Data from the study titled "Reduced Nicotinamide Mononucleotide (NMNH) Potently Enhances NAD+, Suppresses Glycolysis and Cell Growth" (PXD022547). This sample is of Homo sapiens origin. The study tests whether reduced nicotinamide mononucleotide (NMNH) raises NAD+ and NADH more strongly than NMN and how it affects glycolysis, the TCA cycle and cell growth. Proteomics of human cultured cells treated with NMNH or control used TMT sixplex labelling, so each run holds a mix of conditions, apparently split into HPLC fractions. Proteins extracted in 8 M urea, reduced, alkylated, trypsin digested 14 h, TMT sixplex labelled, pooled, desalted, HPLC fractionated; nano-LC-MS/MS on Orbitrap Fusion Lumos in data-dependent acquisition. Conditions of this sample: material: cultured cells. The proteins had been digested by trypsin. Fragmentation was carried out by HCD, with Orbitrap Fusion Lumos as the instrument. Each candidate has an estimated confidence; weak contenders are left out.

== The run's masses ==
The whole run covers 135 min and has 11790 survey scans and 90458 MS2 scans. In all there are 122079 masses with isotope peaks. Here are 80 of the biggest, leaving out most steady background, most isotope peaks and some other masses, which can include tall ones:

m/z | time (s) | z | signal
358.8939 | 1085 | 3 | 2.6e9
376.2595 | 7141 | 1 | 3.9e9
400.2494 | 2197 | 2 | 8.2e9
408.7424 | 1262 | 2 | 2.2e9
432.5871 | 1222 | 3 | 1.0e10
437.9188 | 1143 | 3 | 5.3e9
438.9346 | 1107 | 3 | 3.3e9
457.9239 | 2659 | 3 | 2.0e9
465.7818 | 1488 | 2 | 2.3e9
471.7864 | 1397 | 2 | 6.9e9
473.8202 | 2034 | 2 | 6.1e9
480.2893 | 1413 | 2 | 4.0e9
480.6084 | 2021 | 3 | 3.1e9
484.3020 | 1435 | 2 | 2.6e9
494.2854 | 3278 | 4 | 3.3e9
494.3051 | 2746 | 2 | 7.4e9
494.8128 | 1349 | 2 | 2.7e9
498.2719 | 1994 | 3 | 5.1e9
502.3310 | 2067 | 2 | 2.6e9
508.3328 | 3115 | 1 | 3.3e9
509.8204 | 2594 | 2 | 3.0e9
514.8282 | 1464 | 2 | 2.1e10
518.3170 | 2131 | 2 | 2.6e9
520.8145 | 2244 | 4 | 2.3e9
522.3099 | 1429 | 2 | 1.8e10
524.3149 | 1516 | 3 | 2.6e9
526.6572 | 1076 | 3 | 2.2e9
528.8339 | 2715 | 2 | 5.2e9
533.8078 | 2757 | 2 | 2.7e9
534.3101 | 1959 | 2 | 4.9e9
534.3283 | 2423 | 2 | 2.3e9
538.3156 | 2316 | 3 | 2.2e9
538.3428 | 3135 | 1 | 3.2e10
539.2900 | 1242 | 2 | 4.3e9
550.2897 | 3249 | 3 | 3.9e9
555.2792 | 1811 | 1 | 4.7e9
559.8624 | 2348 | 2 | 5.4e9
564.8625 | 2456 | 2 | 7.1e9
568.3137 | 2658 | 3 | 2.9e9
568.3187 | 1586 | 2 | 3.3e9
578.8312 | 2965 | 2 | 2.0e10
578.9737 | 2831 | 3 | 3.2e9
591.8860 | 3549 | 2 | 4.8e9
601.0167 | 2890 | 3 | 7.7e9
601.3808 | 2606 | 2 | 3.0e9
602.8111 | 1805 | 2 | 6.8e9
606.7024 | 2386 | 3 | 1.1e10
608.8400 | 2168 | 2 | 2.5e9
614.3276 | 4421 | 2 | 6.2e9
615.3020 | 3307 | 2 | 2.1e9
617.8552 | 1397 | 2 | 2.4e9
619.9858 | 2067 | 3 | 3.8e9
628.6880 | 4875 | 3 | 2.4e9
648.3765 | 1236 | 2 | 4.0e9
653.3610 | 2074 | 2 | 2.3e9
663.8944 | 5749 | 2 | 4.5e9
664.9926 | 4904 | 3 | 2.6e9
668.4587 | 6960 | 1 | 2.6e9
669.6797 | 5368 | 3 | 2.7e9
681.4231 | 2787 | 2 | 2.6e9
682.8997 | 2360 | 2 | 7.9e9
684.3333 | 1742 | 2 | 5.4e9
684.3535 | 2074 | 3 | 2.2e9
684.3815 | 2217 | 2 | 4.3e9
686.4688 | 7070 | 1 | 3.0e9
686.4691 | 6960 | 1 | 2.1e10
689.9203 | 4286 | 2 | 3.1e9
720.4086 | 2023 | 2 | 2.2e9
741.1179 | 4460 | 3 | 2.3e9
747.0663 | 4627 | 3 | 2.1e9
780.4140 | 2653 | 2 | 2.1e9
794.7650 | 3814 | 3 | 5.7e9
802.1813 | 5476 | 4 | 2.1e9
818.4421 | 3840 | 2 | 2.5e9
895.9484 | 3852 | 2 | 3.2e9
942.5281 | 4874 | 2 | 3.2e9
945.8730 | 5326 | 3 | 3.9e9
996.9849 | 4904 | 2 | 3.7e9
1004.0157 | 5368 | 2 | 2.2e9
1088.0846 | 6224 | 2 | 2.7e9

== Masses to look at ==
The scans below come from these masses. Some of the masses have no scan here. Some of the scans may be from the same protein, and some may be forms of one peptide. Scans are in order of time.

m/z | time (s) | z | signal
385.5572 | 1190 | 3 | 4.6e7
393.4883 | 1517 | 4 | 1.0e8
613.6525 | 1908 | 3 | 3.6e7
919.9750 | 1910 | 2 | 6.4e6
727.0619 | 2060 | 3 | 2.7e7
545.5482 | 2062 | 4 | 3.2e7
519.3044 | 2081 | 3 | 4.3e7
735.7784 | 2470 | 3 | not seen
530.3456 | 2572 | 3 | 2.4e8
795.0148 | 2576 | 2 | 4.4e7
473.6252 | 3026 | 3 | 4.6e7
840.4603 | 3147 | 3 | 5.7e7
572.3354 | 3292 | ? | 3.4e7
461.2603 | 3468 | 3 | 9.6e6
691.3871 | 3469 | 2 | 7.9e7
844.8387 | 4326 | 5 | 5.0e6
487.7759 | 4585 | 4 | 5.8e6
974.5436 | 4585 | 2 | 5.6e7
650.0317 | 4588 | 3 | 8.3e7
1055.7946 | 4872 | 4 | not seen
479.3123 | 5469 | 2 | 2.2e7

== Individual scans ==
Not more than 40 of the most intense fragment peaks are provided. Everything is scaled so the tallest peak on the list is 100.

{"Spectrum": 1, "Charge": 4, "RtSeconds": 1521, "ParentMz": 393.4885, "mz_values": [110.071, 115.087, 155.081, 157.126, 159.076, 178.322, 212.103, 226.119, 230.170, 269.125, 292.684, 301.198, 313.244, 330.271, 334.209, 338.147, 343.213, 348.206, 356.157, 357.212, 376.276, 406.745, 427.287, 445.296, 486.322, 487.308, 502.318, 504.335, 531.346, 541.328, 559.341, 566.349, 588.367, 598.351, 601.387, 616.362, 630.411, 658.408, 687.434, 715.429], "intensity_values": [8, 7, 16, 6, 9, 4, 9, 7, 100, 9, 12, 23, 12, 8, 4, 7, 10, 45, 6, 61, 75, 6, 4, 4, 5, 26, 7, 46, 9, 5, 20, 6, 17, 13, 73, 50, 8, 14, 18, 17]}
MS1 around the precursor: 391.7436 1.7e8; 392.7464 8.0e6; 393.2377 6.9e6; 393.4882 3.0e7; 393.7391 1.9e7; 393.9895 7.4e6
Annotated peaks: none
Leading candidate: none found

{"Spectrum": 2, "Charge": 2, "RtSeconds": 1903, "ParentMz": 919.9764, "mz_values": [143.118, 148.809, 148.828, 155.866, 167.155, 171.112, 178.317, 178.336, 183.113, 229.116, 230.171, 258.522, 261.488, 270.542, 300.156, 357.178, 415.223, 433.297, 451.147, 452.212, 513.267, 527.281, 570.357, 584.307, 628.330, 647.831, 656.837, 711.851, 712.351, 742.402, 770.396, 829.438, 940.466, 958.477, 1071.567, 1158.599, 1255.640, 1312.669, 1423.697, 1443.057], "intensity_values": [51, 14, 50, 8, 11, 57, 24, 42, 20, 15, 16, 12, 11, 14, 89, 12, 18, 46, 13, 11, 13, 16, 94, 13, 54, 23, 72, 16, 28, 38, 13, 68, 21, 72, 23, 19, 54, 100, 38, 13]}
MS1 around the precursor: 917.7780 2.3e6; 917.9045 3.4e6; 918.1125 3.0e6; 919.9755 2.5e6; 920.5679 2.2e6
Annotated peaks:
- 143.118: a(2)
- 171.112: b(2)
- 229.116: VE internal
- 230.171: tag ion
- 300.156: b(3)
- 357.178: EVQ internal
- 433.297: y(2)
- 527.281: b(5)
- 570.357: y(3)
- 584.307: b(6)
- 628.330: y(10)^2
- 647.831: y(11)-18^2
- 656.837: y(11)^2
- 711.851: y(12)-18^2
- 712.351: y(12)-17^2
- 742.402: y(5)
- 770.396: y(13)^2
- 829.438: y(6)
- 940.466: y(7)-18
- 958.477: y(7)
- 1071.567: y(8)
- 1158.599: y(9)
- 1255.640: y(10)
- 1312.669: y(11)
- 1423.697: y(12)-17
Leading candidate: AVEVQGPSLESGDHGK[TMT6plex] (0.99)
From: Neuroblast differentiation-associated protein AHNAK (AHNAK, Q09666)

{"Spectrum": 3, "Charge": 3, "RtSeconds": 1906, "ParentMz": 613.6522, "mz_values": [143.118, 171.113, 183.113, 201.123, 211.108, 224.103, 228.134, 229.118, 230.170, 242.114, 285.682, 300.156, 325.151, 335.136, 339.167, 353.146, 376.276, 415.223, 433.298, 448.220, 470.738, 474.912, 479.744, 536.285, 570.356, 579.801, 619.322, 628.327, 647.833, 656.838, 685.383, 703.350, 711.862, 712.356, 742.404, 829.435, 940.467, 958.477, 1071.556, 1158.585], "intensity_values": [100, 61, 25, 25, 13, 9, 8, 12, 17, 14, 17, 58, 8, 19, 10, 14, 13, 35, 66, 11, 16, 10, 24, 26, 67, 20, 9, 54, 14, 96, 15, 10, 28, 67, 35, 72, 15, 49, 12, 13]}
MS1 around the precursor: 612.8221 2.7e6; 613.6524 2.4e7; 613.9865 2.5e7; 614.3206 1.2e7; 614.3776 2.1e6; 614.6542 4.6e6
Same neutral mass as scan 2, at another charge and at about the same time. The peaks in common include that scan's y(3), y(5), y(6), y(7), y(8), y(9), y(10)^2 and y(11)^2.
Annotated peaks:
- 143.118: a(2)
- 171.113: b(2)
- 183.113: SL-18 internal
- 201.123: SL internal
- 211.108: VE-18 internal
- 224.103: GPS-18 internal
- 228.134: VQ internal
- 229.118: VE internal
- 230.170: tag ion
- 242.114: GPS internal
- 285.682: y(3)^2
- 300.156: b(3)
- 376.276: y(1)
- 415.223: y(6)^2
- 433.298: y(2)
- 470.738: y(7)-18^2
- 479.744: y(7)^2
- 536.285: y(8)^2
- 570.356: y(3)
- 579.801: y(9)^2
- 619.322: y(10)-18^2
- 628.327: y(10)^2
- 647.833: y(11)-18^2
- 656.838: y(11)^2
- 685.383: y(4)
- 711.862: y(12)-18^2
- 712.356: y(12)-17^2
- 742.404: y(5)
- 829.435: y(6)
- 940.467: y(7)-18
- 958.477: y(7)
- 1071.556: y(8)
- 1158.585: y(9)
Leading candidate: AVEVQGPSLESGDHGK[TMT6plex] (0.99)
From: Neuroblast differentiation-associated protein AHNAK (AHNAK, Q09666)

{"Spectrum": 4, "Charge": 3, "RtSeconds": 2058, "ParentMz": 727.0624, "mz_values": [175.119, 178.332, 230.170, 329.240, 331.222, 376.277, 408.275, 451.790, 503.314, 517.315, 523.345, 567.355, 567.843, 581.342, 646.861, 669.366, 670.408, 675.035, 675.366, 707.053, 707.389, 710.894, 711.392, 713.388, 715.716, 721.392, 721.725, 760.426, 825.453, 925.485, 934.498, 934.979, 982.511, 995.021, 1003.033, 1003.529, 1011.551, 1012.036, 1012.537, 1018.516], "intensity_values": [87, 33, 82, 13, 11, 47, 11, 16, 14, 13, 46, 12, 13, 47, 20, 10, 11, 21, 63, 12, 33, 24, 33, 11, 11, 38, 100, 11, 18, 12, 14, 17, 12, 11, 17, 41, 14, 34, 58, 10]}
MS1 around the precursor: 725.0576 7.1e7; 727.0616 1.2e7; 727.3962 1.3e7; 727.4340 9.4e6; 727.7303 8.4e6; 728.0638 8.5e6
Annotated peaks:
- 175.119: y(1)
- 230.170: tag ion
- 329.240: b(1)
- 331.222: y(2)
- 408.275: b(3)^2
- 451.790: b(4)^2
- 517.315: b(5)^2
- 581.342: b(6)^2
- 646.861: b(7)^2
- 710.894: b(8)^2
- 711.392: b(8)^2 iso1
- 721.392: prec-17^3
- 760.426: b(9)^2
- 1003.033: b(13)^2
- 1018.516: y(8)
Leading candidate: [TMT6plex]-VK[TMT6plex]ESMQMQVEAERR (0.99)
From: Stomatin-like protein 2, mitochondrial (STOML2, Q9UJZ1)

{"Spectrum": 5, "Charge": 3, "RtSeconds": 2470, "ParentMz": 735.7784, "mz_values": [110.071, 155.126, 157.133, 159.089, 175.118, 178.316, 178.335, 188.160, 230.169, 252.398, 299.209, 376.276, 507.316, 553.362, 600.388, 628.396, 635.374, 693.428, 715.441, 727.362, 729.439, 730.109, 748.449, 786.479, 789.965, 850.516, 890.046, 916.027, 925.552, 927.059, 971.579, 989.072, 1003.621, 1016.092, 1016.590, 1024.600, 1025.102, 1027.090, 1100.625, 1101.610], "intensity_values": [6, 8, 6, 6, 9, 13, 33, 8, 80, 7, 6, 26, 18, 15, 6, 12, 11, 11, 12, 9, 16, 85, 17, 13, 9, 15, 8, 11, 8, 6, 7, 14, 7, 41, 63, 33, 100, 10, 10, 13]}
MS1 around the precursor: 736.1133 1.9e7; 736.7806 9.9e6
Annotated peaks:
- 230.169: tag ion
- 376.276: y(1)
- 507.316: y(2)
- 553.362: y(5)^2
- 600.388: IEK[TMT6plex] internal
- 628.396: b(4)
- 635.374: y(3)
- 729.439: b(5)
- 730.109: prec-17^3
- 748.449: y(4)
- 971.579: b(7)
- 1003.621: y(11)^2
- 1100.625: b(8)
Leading candidate: QAAK[TMT6plex]TEIEK[TMT6plex]LQMK[TMT6plex] (0.99)
From: Proteasome subunit alpha type-3 (PSMA3, P25788)

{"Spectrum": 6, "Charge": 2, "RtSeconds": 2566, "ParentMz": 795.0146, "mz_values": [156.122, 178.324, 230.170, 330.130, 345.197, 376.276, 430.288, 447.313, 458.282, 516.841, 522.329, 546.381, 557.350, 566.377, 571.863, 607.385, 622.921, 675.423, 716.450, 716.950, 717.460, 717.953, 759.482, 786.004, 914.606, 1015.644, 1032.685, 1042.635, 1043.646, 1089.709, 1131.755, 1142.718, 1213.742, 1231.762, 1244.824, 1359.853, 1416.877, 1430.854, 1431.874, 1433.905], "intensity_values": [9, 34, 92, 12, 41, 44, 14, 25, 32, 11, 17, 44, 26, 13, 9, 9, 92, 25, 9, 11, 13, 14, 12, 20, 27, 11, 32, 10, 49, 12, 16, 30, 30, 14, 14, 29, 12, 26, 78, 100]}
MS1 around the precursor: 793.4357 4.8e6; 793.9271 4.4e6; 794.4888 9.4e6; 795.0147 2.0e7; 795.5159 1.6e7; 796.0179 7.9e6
Annotated peaks:
- 230.170: tag ion
- 345.197: b(1)
- 376.276: y(1)
- 430.288: a(2)
- 447.313: y(2)
- 458.282: b(2)
- 516.841: y(5)^2
- 522.329: b(5)^2
- 546.381: y(3)
- 557.350: b(3)
- 566.377: y(6)^2
- 571.863: b(6)^2
- 607.385: b(7)^2
- 622.921: y(7)^2
- 675.423: y(4)
- 786.004: prec-18^2
- 914.606: b(4)
- 1015.644: y(5)-17
- 1032.685: y(5)
- 1043.646: b(5)
- 1131.755: y(6)
- 1142.718: b(6)
- 1213.742: b(7)
- 1244.824: y(7)
Leading candidate: [TMT6plex]-DIVK[TMT6plex]EVAK[TMT6plex] (0.99)
From: Proteasome subunit alpha type-3 (PSMA3, P25788)

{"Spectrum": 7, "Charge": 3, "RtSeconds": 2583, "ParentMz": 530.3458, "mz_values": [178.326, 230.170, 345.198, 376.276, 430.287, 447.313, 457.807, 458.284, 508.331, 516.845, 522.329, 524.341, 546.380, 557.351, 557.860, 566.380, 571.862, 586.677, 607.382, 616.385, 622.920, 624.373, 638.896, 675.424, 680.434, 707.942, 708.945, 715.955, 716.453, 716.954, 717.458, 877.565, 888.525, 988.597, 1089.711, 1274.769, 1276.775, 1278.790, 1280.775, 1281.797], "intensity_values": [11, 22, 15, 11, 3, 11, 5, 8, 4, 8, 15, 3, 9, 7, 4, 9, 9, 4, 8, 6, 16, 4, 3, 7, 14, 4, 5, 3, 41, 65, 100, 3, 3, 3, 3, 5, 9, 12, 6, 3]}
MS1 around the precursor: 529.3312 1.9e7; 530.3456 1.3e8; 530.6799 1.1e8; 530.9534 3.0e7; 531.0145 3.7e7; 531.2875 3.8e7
Same neutral mass as scan 6, at another charge and at about the same time. The peaks in common include that scan's b(7)^2, y(1), y(2), y(3), y(4), y(5)^2, y(6)^2 and y(7)^2.
Annotated peaks:
- 230.170: tag ion
- 345.198: b(1)
- 376.276: y(1)
- 430.287: a(2)
- 447.313: y(2)
- 457.807: b(4)^2
- 458.284: b(2)
- 508.331: y(5)-17^2
- 516.845: y(5)^2
- 522.329: b(5)^2
- 524.341: prec-18^3
- 546.380: y(3)
- 557.351: b(3)
- 557.860: y(6)-17^2
- 566.380: y(6)^2
- 571.862: b(6)^2
- 607.382: b(7)^2
- 622.920: y(7)^2
- 675.424: y(4)
Leading candidate: [TMT6plex]-DIVK[TMT6plex]EVAK[TMT6plex] (0.99)
From: Proteasome subunit alpha type-3 (PSMA3, P25788)

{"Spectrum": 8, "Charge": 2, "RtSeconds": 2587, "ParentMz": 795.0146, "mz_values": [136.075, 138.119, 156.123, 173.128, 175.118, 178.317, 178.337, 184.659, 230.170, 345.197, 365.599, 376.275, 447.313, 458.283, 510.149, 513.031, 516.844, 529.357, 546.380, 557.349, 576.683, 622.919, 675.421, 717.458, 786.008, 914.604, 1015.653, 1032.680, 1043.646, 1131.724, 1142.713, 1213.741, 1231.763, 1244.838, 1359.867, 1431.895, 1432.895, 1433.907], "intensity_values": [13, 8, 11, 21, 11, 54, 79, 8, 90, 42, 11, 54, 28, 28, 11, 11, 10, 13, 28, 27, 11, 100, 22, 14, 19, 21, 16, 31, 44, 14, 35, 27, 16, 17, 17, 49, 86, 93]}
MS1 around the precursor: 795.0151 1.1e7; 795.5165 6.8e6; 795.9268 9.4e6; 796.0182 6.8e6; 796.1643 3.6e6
The same precursor as scan 6 and at about the same time. The peaks in common include that scan's y(1), y(2), y(3), y(4), y(5), y(5)^2, y(7) and y(7)^2.
Annotated peaks:
- 230.170: tag ion
- 345.197: b(1)
- 376.275: y(1)
- 447.313: y(2)
- 458.283: b(2)
- 516.844: y(5)^2
- 529.357: a(3)
- 546.380: y(3)
- 557.349: b(3)
- 622.919: y(7)^2
- 675.421: y(4)
- 786.008: prec-18^2
- 914.604: b(4)
- 1015.653: y(5)-17
- 1032.680: y(5)
- 1043.646: b(5)
- 1142.713: b(6)
- 1213.741: b(7)
- 1244.838: y(7)
Leading candidate: [TMT6plex]-DIVK[TMT6plex]EVAK[TMT6plex] (0.99)
From: Proteasome subunit alpha type-3 (PSMA3, P25788)

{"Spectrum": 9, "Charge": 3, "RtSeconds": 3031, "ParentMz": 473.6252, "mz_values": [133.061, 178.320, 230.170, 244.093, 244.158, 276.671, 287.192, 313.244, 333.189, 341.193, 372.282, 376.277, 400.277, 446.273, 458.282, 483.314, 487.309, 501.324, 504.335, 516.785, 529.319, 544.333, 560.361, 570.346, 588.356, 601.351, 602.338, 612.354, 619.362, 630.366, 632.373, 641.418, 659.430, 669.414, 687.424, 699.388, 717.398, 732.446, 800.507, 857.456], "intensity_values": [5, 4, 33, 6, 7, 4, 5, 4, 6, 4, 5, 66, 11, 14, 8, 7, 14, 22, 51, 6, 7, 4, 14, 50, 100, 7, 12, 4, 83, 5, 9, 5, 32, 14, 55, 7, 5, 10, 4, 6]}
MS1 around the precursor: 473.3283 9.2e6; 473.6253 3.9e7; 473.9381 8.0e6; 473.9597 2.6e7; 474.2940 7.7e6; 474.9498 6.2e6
Annotated peaks:
- 230.170: tag ion
- 244.158: y(2)-18^2
- 376.277: y(1)
- 487.309: y(2)-18
- 601.351: y(3)-18
- 602.338: y(3)-17
- 619.362: y(3)
- 659.430: a(5)
- 669.414: b(5)-18
- 687.424: b(5)
- 732.446: y(4)
- 800.507: b(6)
Leading candidate: [TMT6plex]-SSIGLINEK[TMT6plex] (0.90)
From: BPI fold-containing family B member 1 (BPIFB1, Q8TDL5)
Likely also present: [TMT6plex]-IDATSASVLASR (3+), giving y(3) 333.189, y(4) 446.273, b(2) 458.282, b(3) 529.319, b(4) 630.366, y(6) 632.373, b(5) 717.398

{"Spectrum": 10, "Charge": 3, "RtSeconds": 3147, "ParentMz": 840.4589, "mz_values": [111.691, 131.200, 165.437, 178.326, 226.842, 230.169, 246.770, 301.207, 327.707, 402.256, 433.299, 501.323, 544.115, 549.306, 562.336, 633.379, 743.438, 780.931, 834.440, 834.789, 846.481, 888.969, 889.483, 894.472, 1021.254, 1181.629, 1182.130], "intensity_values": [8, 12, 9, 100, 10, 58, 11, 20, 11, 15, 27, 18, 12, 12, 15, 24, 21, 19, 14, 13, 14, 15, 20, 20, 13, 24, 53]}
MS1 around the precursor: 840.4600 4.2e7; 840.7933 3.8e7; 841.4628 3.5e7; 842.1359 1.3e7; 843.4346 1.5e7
Annotated peaks:
- 230.169: tag ion
- 301.207: b(1)
- 402.256: b(2)
- 433.299: y(2)
- 501.323: b(3)
- 562.336: y(3)
- 633.379: y(4)
- 743.438: b(5)
- 780.931: y(13)^2
- 834.789: prec-17^3
- 846.481: y(6)
- 888.969: y(15)^2
- 894.472: b(15)^2
Leading candidate: [TMT6plex]-ATVLESEGTRESAINVAEGK[TMT6plex] (0.99)
From: Stomatin-like protein 2, mitochondrial (STOML2, Q9UJZ1)

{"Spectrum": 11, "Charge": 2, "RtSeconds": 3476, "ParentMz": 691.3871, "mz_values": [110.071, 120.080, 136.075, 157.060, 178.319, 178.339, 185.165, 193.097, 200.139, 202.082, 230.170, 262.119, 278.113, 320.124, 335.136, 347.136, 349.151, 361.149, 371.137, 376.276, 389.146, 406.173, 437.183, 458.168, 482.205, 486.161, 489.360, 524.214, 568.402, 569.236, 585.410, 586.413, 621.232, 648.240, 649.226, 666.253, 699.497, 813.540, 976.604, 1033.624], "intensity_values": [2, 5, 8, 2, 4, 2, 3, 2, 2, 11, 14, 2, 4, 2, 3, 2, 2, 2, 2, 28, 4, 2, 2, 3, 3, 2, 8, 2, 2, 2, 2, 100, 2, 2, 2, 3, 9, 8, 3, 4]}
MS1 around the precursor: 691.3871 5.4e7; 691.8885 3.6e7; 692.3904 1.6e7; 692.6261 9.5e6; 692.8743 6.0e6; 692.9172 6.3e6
Annotated peaks:
- 120.080: immonium F
- 136.075: immonium Y
- 202.082: b(2)
- 230.170: tag ion
- 262.119: NF internal
- 278.113: YN internal
- 335.136: GYN internal
- 349.151: b(3)
- 376.276: y(1)
- 389.146: b(4)-17
- 406.173: b(4)
- 482.205: NFGY internal
- 489.360: y(2)
- 568.402: y(3)-18
- 569.236: b(5)
- 586.413: y(3)
- 666.253: b(6)-17
- 699.497: y(4)
- 813.540: y(5)
- 976.604: y(6)
- 1033.624: y(7)
Leading candidate: SNFGYNIPLK[TMT6plex] (0.99)
From: Proteasome subunit alpha type-3 (PSMA3, P25788)

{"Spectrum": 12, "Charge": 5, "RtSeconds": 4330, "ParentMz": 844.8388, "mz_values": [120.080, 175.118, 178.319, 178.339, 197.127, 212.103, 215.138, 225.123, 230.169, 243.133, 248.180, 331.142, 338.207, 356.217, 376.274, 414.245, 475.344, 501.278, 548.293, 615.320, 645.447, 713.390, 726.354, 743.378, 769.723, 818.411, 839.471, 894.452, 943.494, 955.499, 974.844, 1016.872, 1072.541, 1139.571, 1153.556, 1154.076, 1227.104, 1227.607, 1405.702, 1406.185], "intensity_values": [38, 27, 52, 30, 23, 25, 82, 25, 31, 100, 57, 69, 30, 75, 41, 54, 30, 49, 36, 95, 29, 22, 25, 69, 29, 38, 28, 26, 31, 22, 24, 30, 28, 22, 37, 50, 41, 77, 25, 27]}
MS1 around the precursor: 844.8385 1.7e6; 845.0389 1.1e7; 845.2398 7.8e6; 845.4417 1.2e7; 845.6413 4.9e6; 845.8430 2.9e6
Annotated peaks:
- 120.080: immonium F
- 175.118: y(1)
- 230.169: tag ion
- 414.245: y(4)
- 501.278: y(5)
- 615.320: y(6)
- 726.354: y(7)-17
- 743.378: y(7)
- 943.494: y(9)
- 1072.541: y(10)
Leading candidate: [TMT6plex]-ELLLPNWQGSGSHGLTIAQRDDGVFVQEVTQNSPAAR (0.60) or something else (0.40)
From: Neuroblast differentiation-associated protein AHNAK (AHNAK, Q09666), if the peptide is right

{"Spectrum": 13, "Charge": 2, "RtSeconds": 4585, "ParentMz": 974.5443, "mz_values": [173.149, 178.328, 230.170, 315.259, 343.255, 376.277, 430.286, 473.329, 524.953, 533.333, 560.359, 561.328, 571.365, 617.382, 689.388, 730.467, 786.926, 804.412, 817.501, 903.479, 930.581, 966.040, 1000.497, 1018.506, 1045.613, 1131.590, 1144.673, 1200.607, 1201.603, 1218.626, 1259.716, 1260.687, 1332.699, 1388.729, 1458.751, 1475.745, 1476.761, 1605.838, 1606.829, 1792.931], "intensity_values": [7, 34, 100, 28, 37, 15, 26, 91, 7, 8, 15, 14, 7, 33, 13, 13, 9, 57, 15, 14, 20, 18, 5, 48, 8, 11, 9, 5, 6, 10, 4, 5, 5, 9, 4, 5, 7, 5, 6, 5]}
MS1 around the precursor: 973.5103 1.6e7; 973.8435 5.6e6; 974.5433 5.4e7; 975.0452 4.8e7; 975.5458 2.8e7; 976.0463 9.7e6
Annotated peaks:
- 230.170: tag ion
- 315.259: a(1)
- 343.255: b(1)
- 376.277: y(1)
- 430.286: b(2)
- 473.329: y(2)
- 533.333: a(3)
- 560.359: y(3)
- 561.328: b(3)
- 617.382: y(4)
- 689.388: b(4)
- 730.467: y(5)
- 804.412: b(5)
- 817.501: y(6)
- 903.479: b(6)
- 930.581: y(7)
- 966.040: prec-17^2
- 1000.497: b(7)-18
- 1018.506: b(7)
- 1045.613: y(8)
- 1131.590: b(8)
- 1144.673: y(9)
- 1200.607: b(9)-18
- 1201.603: b(9)-17
- 1218.626: b(9)
- 1259.716: y(10)
- 1388.729: b(11)
- 1458.751: b(12)-17
- 1475.745: b(12)
- 1605.838: y(13)
- 1606.829: y(13) iso1
Leading candidate: [TMT6plex]-ISMQDVDLSLGSPK[TMT6plex] (0.99)
From: Neuroblast differentiation-associated protein AHNAK (AHNAK, Q09666)

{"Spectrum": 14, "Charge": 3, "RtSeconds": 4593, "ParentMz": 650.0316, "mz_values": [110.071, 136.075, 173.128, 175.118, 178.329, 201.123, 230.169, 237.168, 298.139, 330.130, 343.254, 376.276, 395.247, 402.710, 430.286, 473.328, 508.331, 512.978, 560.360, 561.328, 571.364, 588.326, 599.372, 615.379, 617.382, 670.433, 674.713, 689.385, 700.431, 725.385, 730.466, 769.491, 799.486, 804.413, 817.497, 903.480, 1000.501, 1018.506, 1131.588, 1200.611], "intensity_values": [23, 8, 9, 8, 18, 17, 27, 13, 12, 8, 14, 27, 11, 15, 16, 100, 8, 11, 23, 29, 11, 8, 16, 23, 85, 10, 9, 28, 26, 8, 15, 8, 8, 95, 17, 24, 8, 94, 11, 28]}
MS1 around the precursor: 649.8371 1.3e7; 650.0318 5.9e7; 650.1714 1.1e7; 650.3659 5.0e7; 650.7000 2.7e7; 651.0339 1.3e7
The same neutral mass as scan 13, in a different charge state and at about the same time. Shared peaks include that scan's b(7), b(8), y(1), y(2), y(3), y(4), y(5) and y(6).
Annotated peaks:
- 173.128: LS-28 internal
- 201.123: LS internal
- 230.169: tag ion
- 237.168: y(2)^2
- 330.130: DVD internal
- 343.254: b(1)
- 376.276: y(1)
- 430.286: b(2)
- 473.328: y(2)
- 560.360: y(3)
- 561.328: b(3)
- 599.372: y(4)-18
- 617.382: y(4)
- 689.385: b(4)
- 730.466: y(5)
- 799.486: y(6)-18
- 804.413: b(5)
- 817.497: y(6)
- 903.480: b(6)
- 1000.501: b(7)-18
- 1018.506: b(7)
- 1131.588: b(8)
- 1200.611: b(9)-18
Leading candidate: [TMT6plex]-ISMQDVDLSLGSPK[TMT6plex] (0.99)
From: Neuroblast differentiation-associated protein AHNAK (AHNAK, Q09666)

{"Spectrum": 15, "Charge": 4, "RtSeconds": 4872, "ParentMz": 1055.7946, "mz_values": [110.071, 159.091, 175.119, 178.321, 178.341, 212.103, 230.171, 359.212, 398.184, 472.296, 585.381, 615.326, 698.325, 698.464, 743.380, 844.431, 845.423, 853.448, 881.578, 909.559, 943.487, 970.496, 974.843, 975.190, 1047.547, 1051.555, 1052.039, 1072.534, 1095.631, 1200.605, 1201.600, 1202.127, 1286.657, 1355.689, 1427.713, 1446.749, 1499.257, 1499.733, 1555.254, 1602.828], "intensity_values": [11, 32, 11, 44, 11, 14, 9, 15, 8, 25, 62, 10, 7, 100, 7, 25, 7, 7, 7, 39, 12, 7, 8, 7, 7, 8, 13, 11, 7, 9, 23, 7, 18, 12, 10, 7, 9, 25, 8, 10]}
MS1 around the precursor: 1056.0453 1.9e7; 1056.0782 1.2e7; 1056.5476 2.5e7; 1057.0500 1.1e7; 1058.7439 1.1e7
Annotated peaks:
- 110.071: immonium H
- 159.091: immonium W
- 175.119: y(1)
- 212.103: PN internal
- 230.171: tag ion
- 359.212: b(1)
- 398.184: PNW internal
- 472.296: b(2)
- 585.381: b(3)
- 615.326: y(6)
- 698.464: b(4)
- 743.380: y(7)
- 844.431: y(8)
- 853.448: b(14)^2
- 909.559: b(6)
- 943.487: y(9)
- 1051.555: prec-17^4
- 1072.534: y(10)
- 1095.631: b(7)
- 1200.605: y(11)
- 1201.600: y(22)^2
- 1286.657: y(24)^2
- 1446.749: y(13)
- 1499.257: y(29)^2
- 1602.828: y(15)
Leading candidate: [TMT6plex]-ELLLPNWQGSGSHGLTIAQRDDGVFVQEVTQNSPAAR (0.99)
From: Neuroblast differentiation-associated protein AHNAK (AHNAK, Q09666)

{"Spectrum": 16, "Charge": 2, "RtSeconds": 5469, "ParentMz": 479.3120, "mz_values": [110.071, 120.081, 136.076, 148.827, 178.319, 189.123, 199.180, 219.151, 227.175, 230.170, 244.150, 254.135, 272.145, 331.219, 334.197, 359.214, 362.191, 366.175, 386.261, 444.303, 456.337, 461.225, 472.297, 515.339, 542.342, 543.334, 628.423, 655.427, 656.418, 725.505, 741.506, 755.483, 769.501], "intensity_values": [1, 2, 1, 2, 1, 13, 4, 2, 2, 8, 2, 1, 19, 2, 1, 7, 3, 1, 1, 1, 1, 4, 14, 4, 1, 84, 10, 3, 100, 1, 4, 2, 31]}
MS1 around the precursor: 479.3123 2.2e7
Annotated peaks: none
Leading candidate: no reliable match

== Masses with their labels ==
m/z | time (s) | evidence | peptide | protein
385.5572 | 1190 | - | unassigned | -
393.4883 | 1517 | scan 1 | unassigned | -
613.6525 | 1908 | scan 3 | AVEVQGPSLESGDHGK[TMT6plex] | AHNAK
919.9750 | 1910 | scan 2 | AVEVQGPSLESGDHGK[TMT6plex] | AHNAK
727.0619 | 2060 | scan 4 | [TMT6plex]-VK[TMT6plex]ESMQMQVEAERR | STOML2
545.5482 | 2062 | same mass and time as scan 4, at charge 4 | [TMT6plex]-VK[TMT6plex]ESMQMQVEAERR | STOML2
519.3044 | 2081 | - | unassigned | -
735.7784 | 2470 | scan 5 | QAAK[TMT6plex]TEIEK[TMT6plex]LQMK[TMT6plex] | PSMA3
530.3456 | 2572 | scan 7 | [TMT6plex]-DIVK[TMT6plex]EVAK[TMT6plex] | PSMA3
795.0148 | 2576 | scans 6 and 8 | [TMT6plex]-DIVK[TMT6plex]EVAK[TMT6plex] | PSMA3
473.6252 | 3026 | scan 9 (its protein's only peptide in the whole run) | [TMT6plex]-SSIGLINEK[TMT6plex] | BPIFB1 (rests on one peptide)
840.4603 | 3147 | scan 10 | [TMT6plex]-ATVLESEGTRESAINVAEGK[TMT6plex] | STOML2
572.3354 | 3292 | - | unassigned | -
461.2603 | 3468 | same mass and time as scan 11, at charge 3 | SNFGYNIPLK[TMT6plex] | PSMA3
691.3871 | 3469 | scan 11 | SNFGYNIPLK[TMT6plex] | PSMA3
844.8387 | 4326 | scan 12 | [TMT6plex]-ELLLPNWQGSGSHGLTIAQRDDGVFVQEVTQNSPAAR (uncertain) | AHNAK, if the peptide is right
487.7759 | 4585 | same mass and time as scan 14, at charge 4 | [TMT6plex]-ISMQDVDLSLGSPK[TMT6plex] | AHNAK
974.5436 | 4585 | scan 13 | [TMT6plex]-ISMQDVDLSLGSPK[TMT6plex] | AHNAK
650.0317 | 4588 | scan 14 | [TMT6plex]-ISMQDVDLSLGSPK[TMT6plex] | AHNAK
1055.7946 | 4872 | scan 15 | [TMT6plex]-ELLLPNWQGSGSHGLTIAQRDDGVFVQEVTQNSPAAR | AHNAK
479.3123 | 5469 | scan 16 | unassigned | -

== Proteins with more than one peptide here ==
- Scans 2, 3, 13, 14 and 15: 3 peptides of Neuroblast differentiation-associated protein AHNAK (AHNAK, Q09666). These scans cover residues 9-45, 288-303 and 500-513 of its 5890 residues. Scan 12 may belong here too.
- Scans 4 and 10: 2 peptides of Stomatin-like protein 2, mitochondrial (STOML2, Q9UJZ1). These scans cover residues 186-199 and 202-221 of its 356 residues.
- Scans 5, 6, 7, 8 and 11: 3 peptides of Proteasome subunit alpha type-3 (PSMA3, P25788). These scans cover residues 101-110, 171-183 and 189-196 of its 255 residues.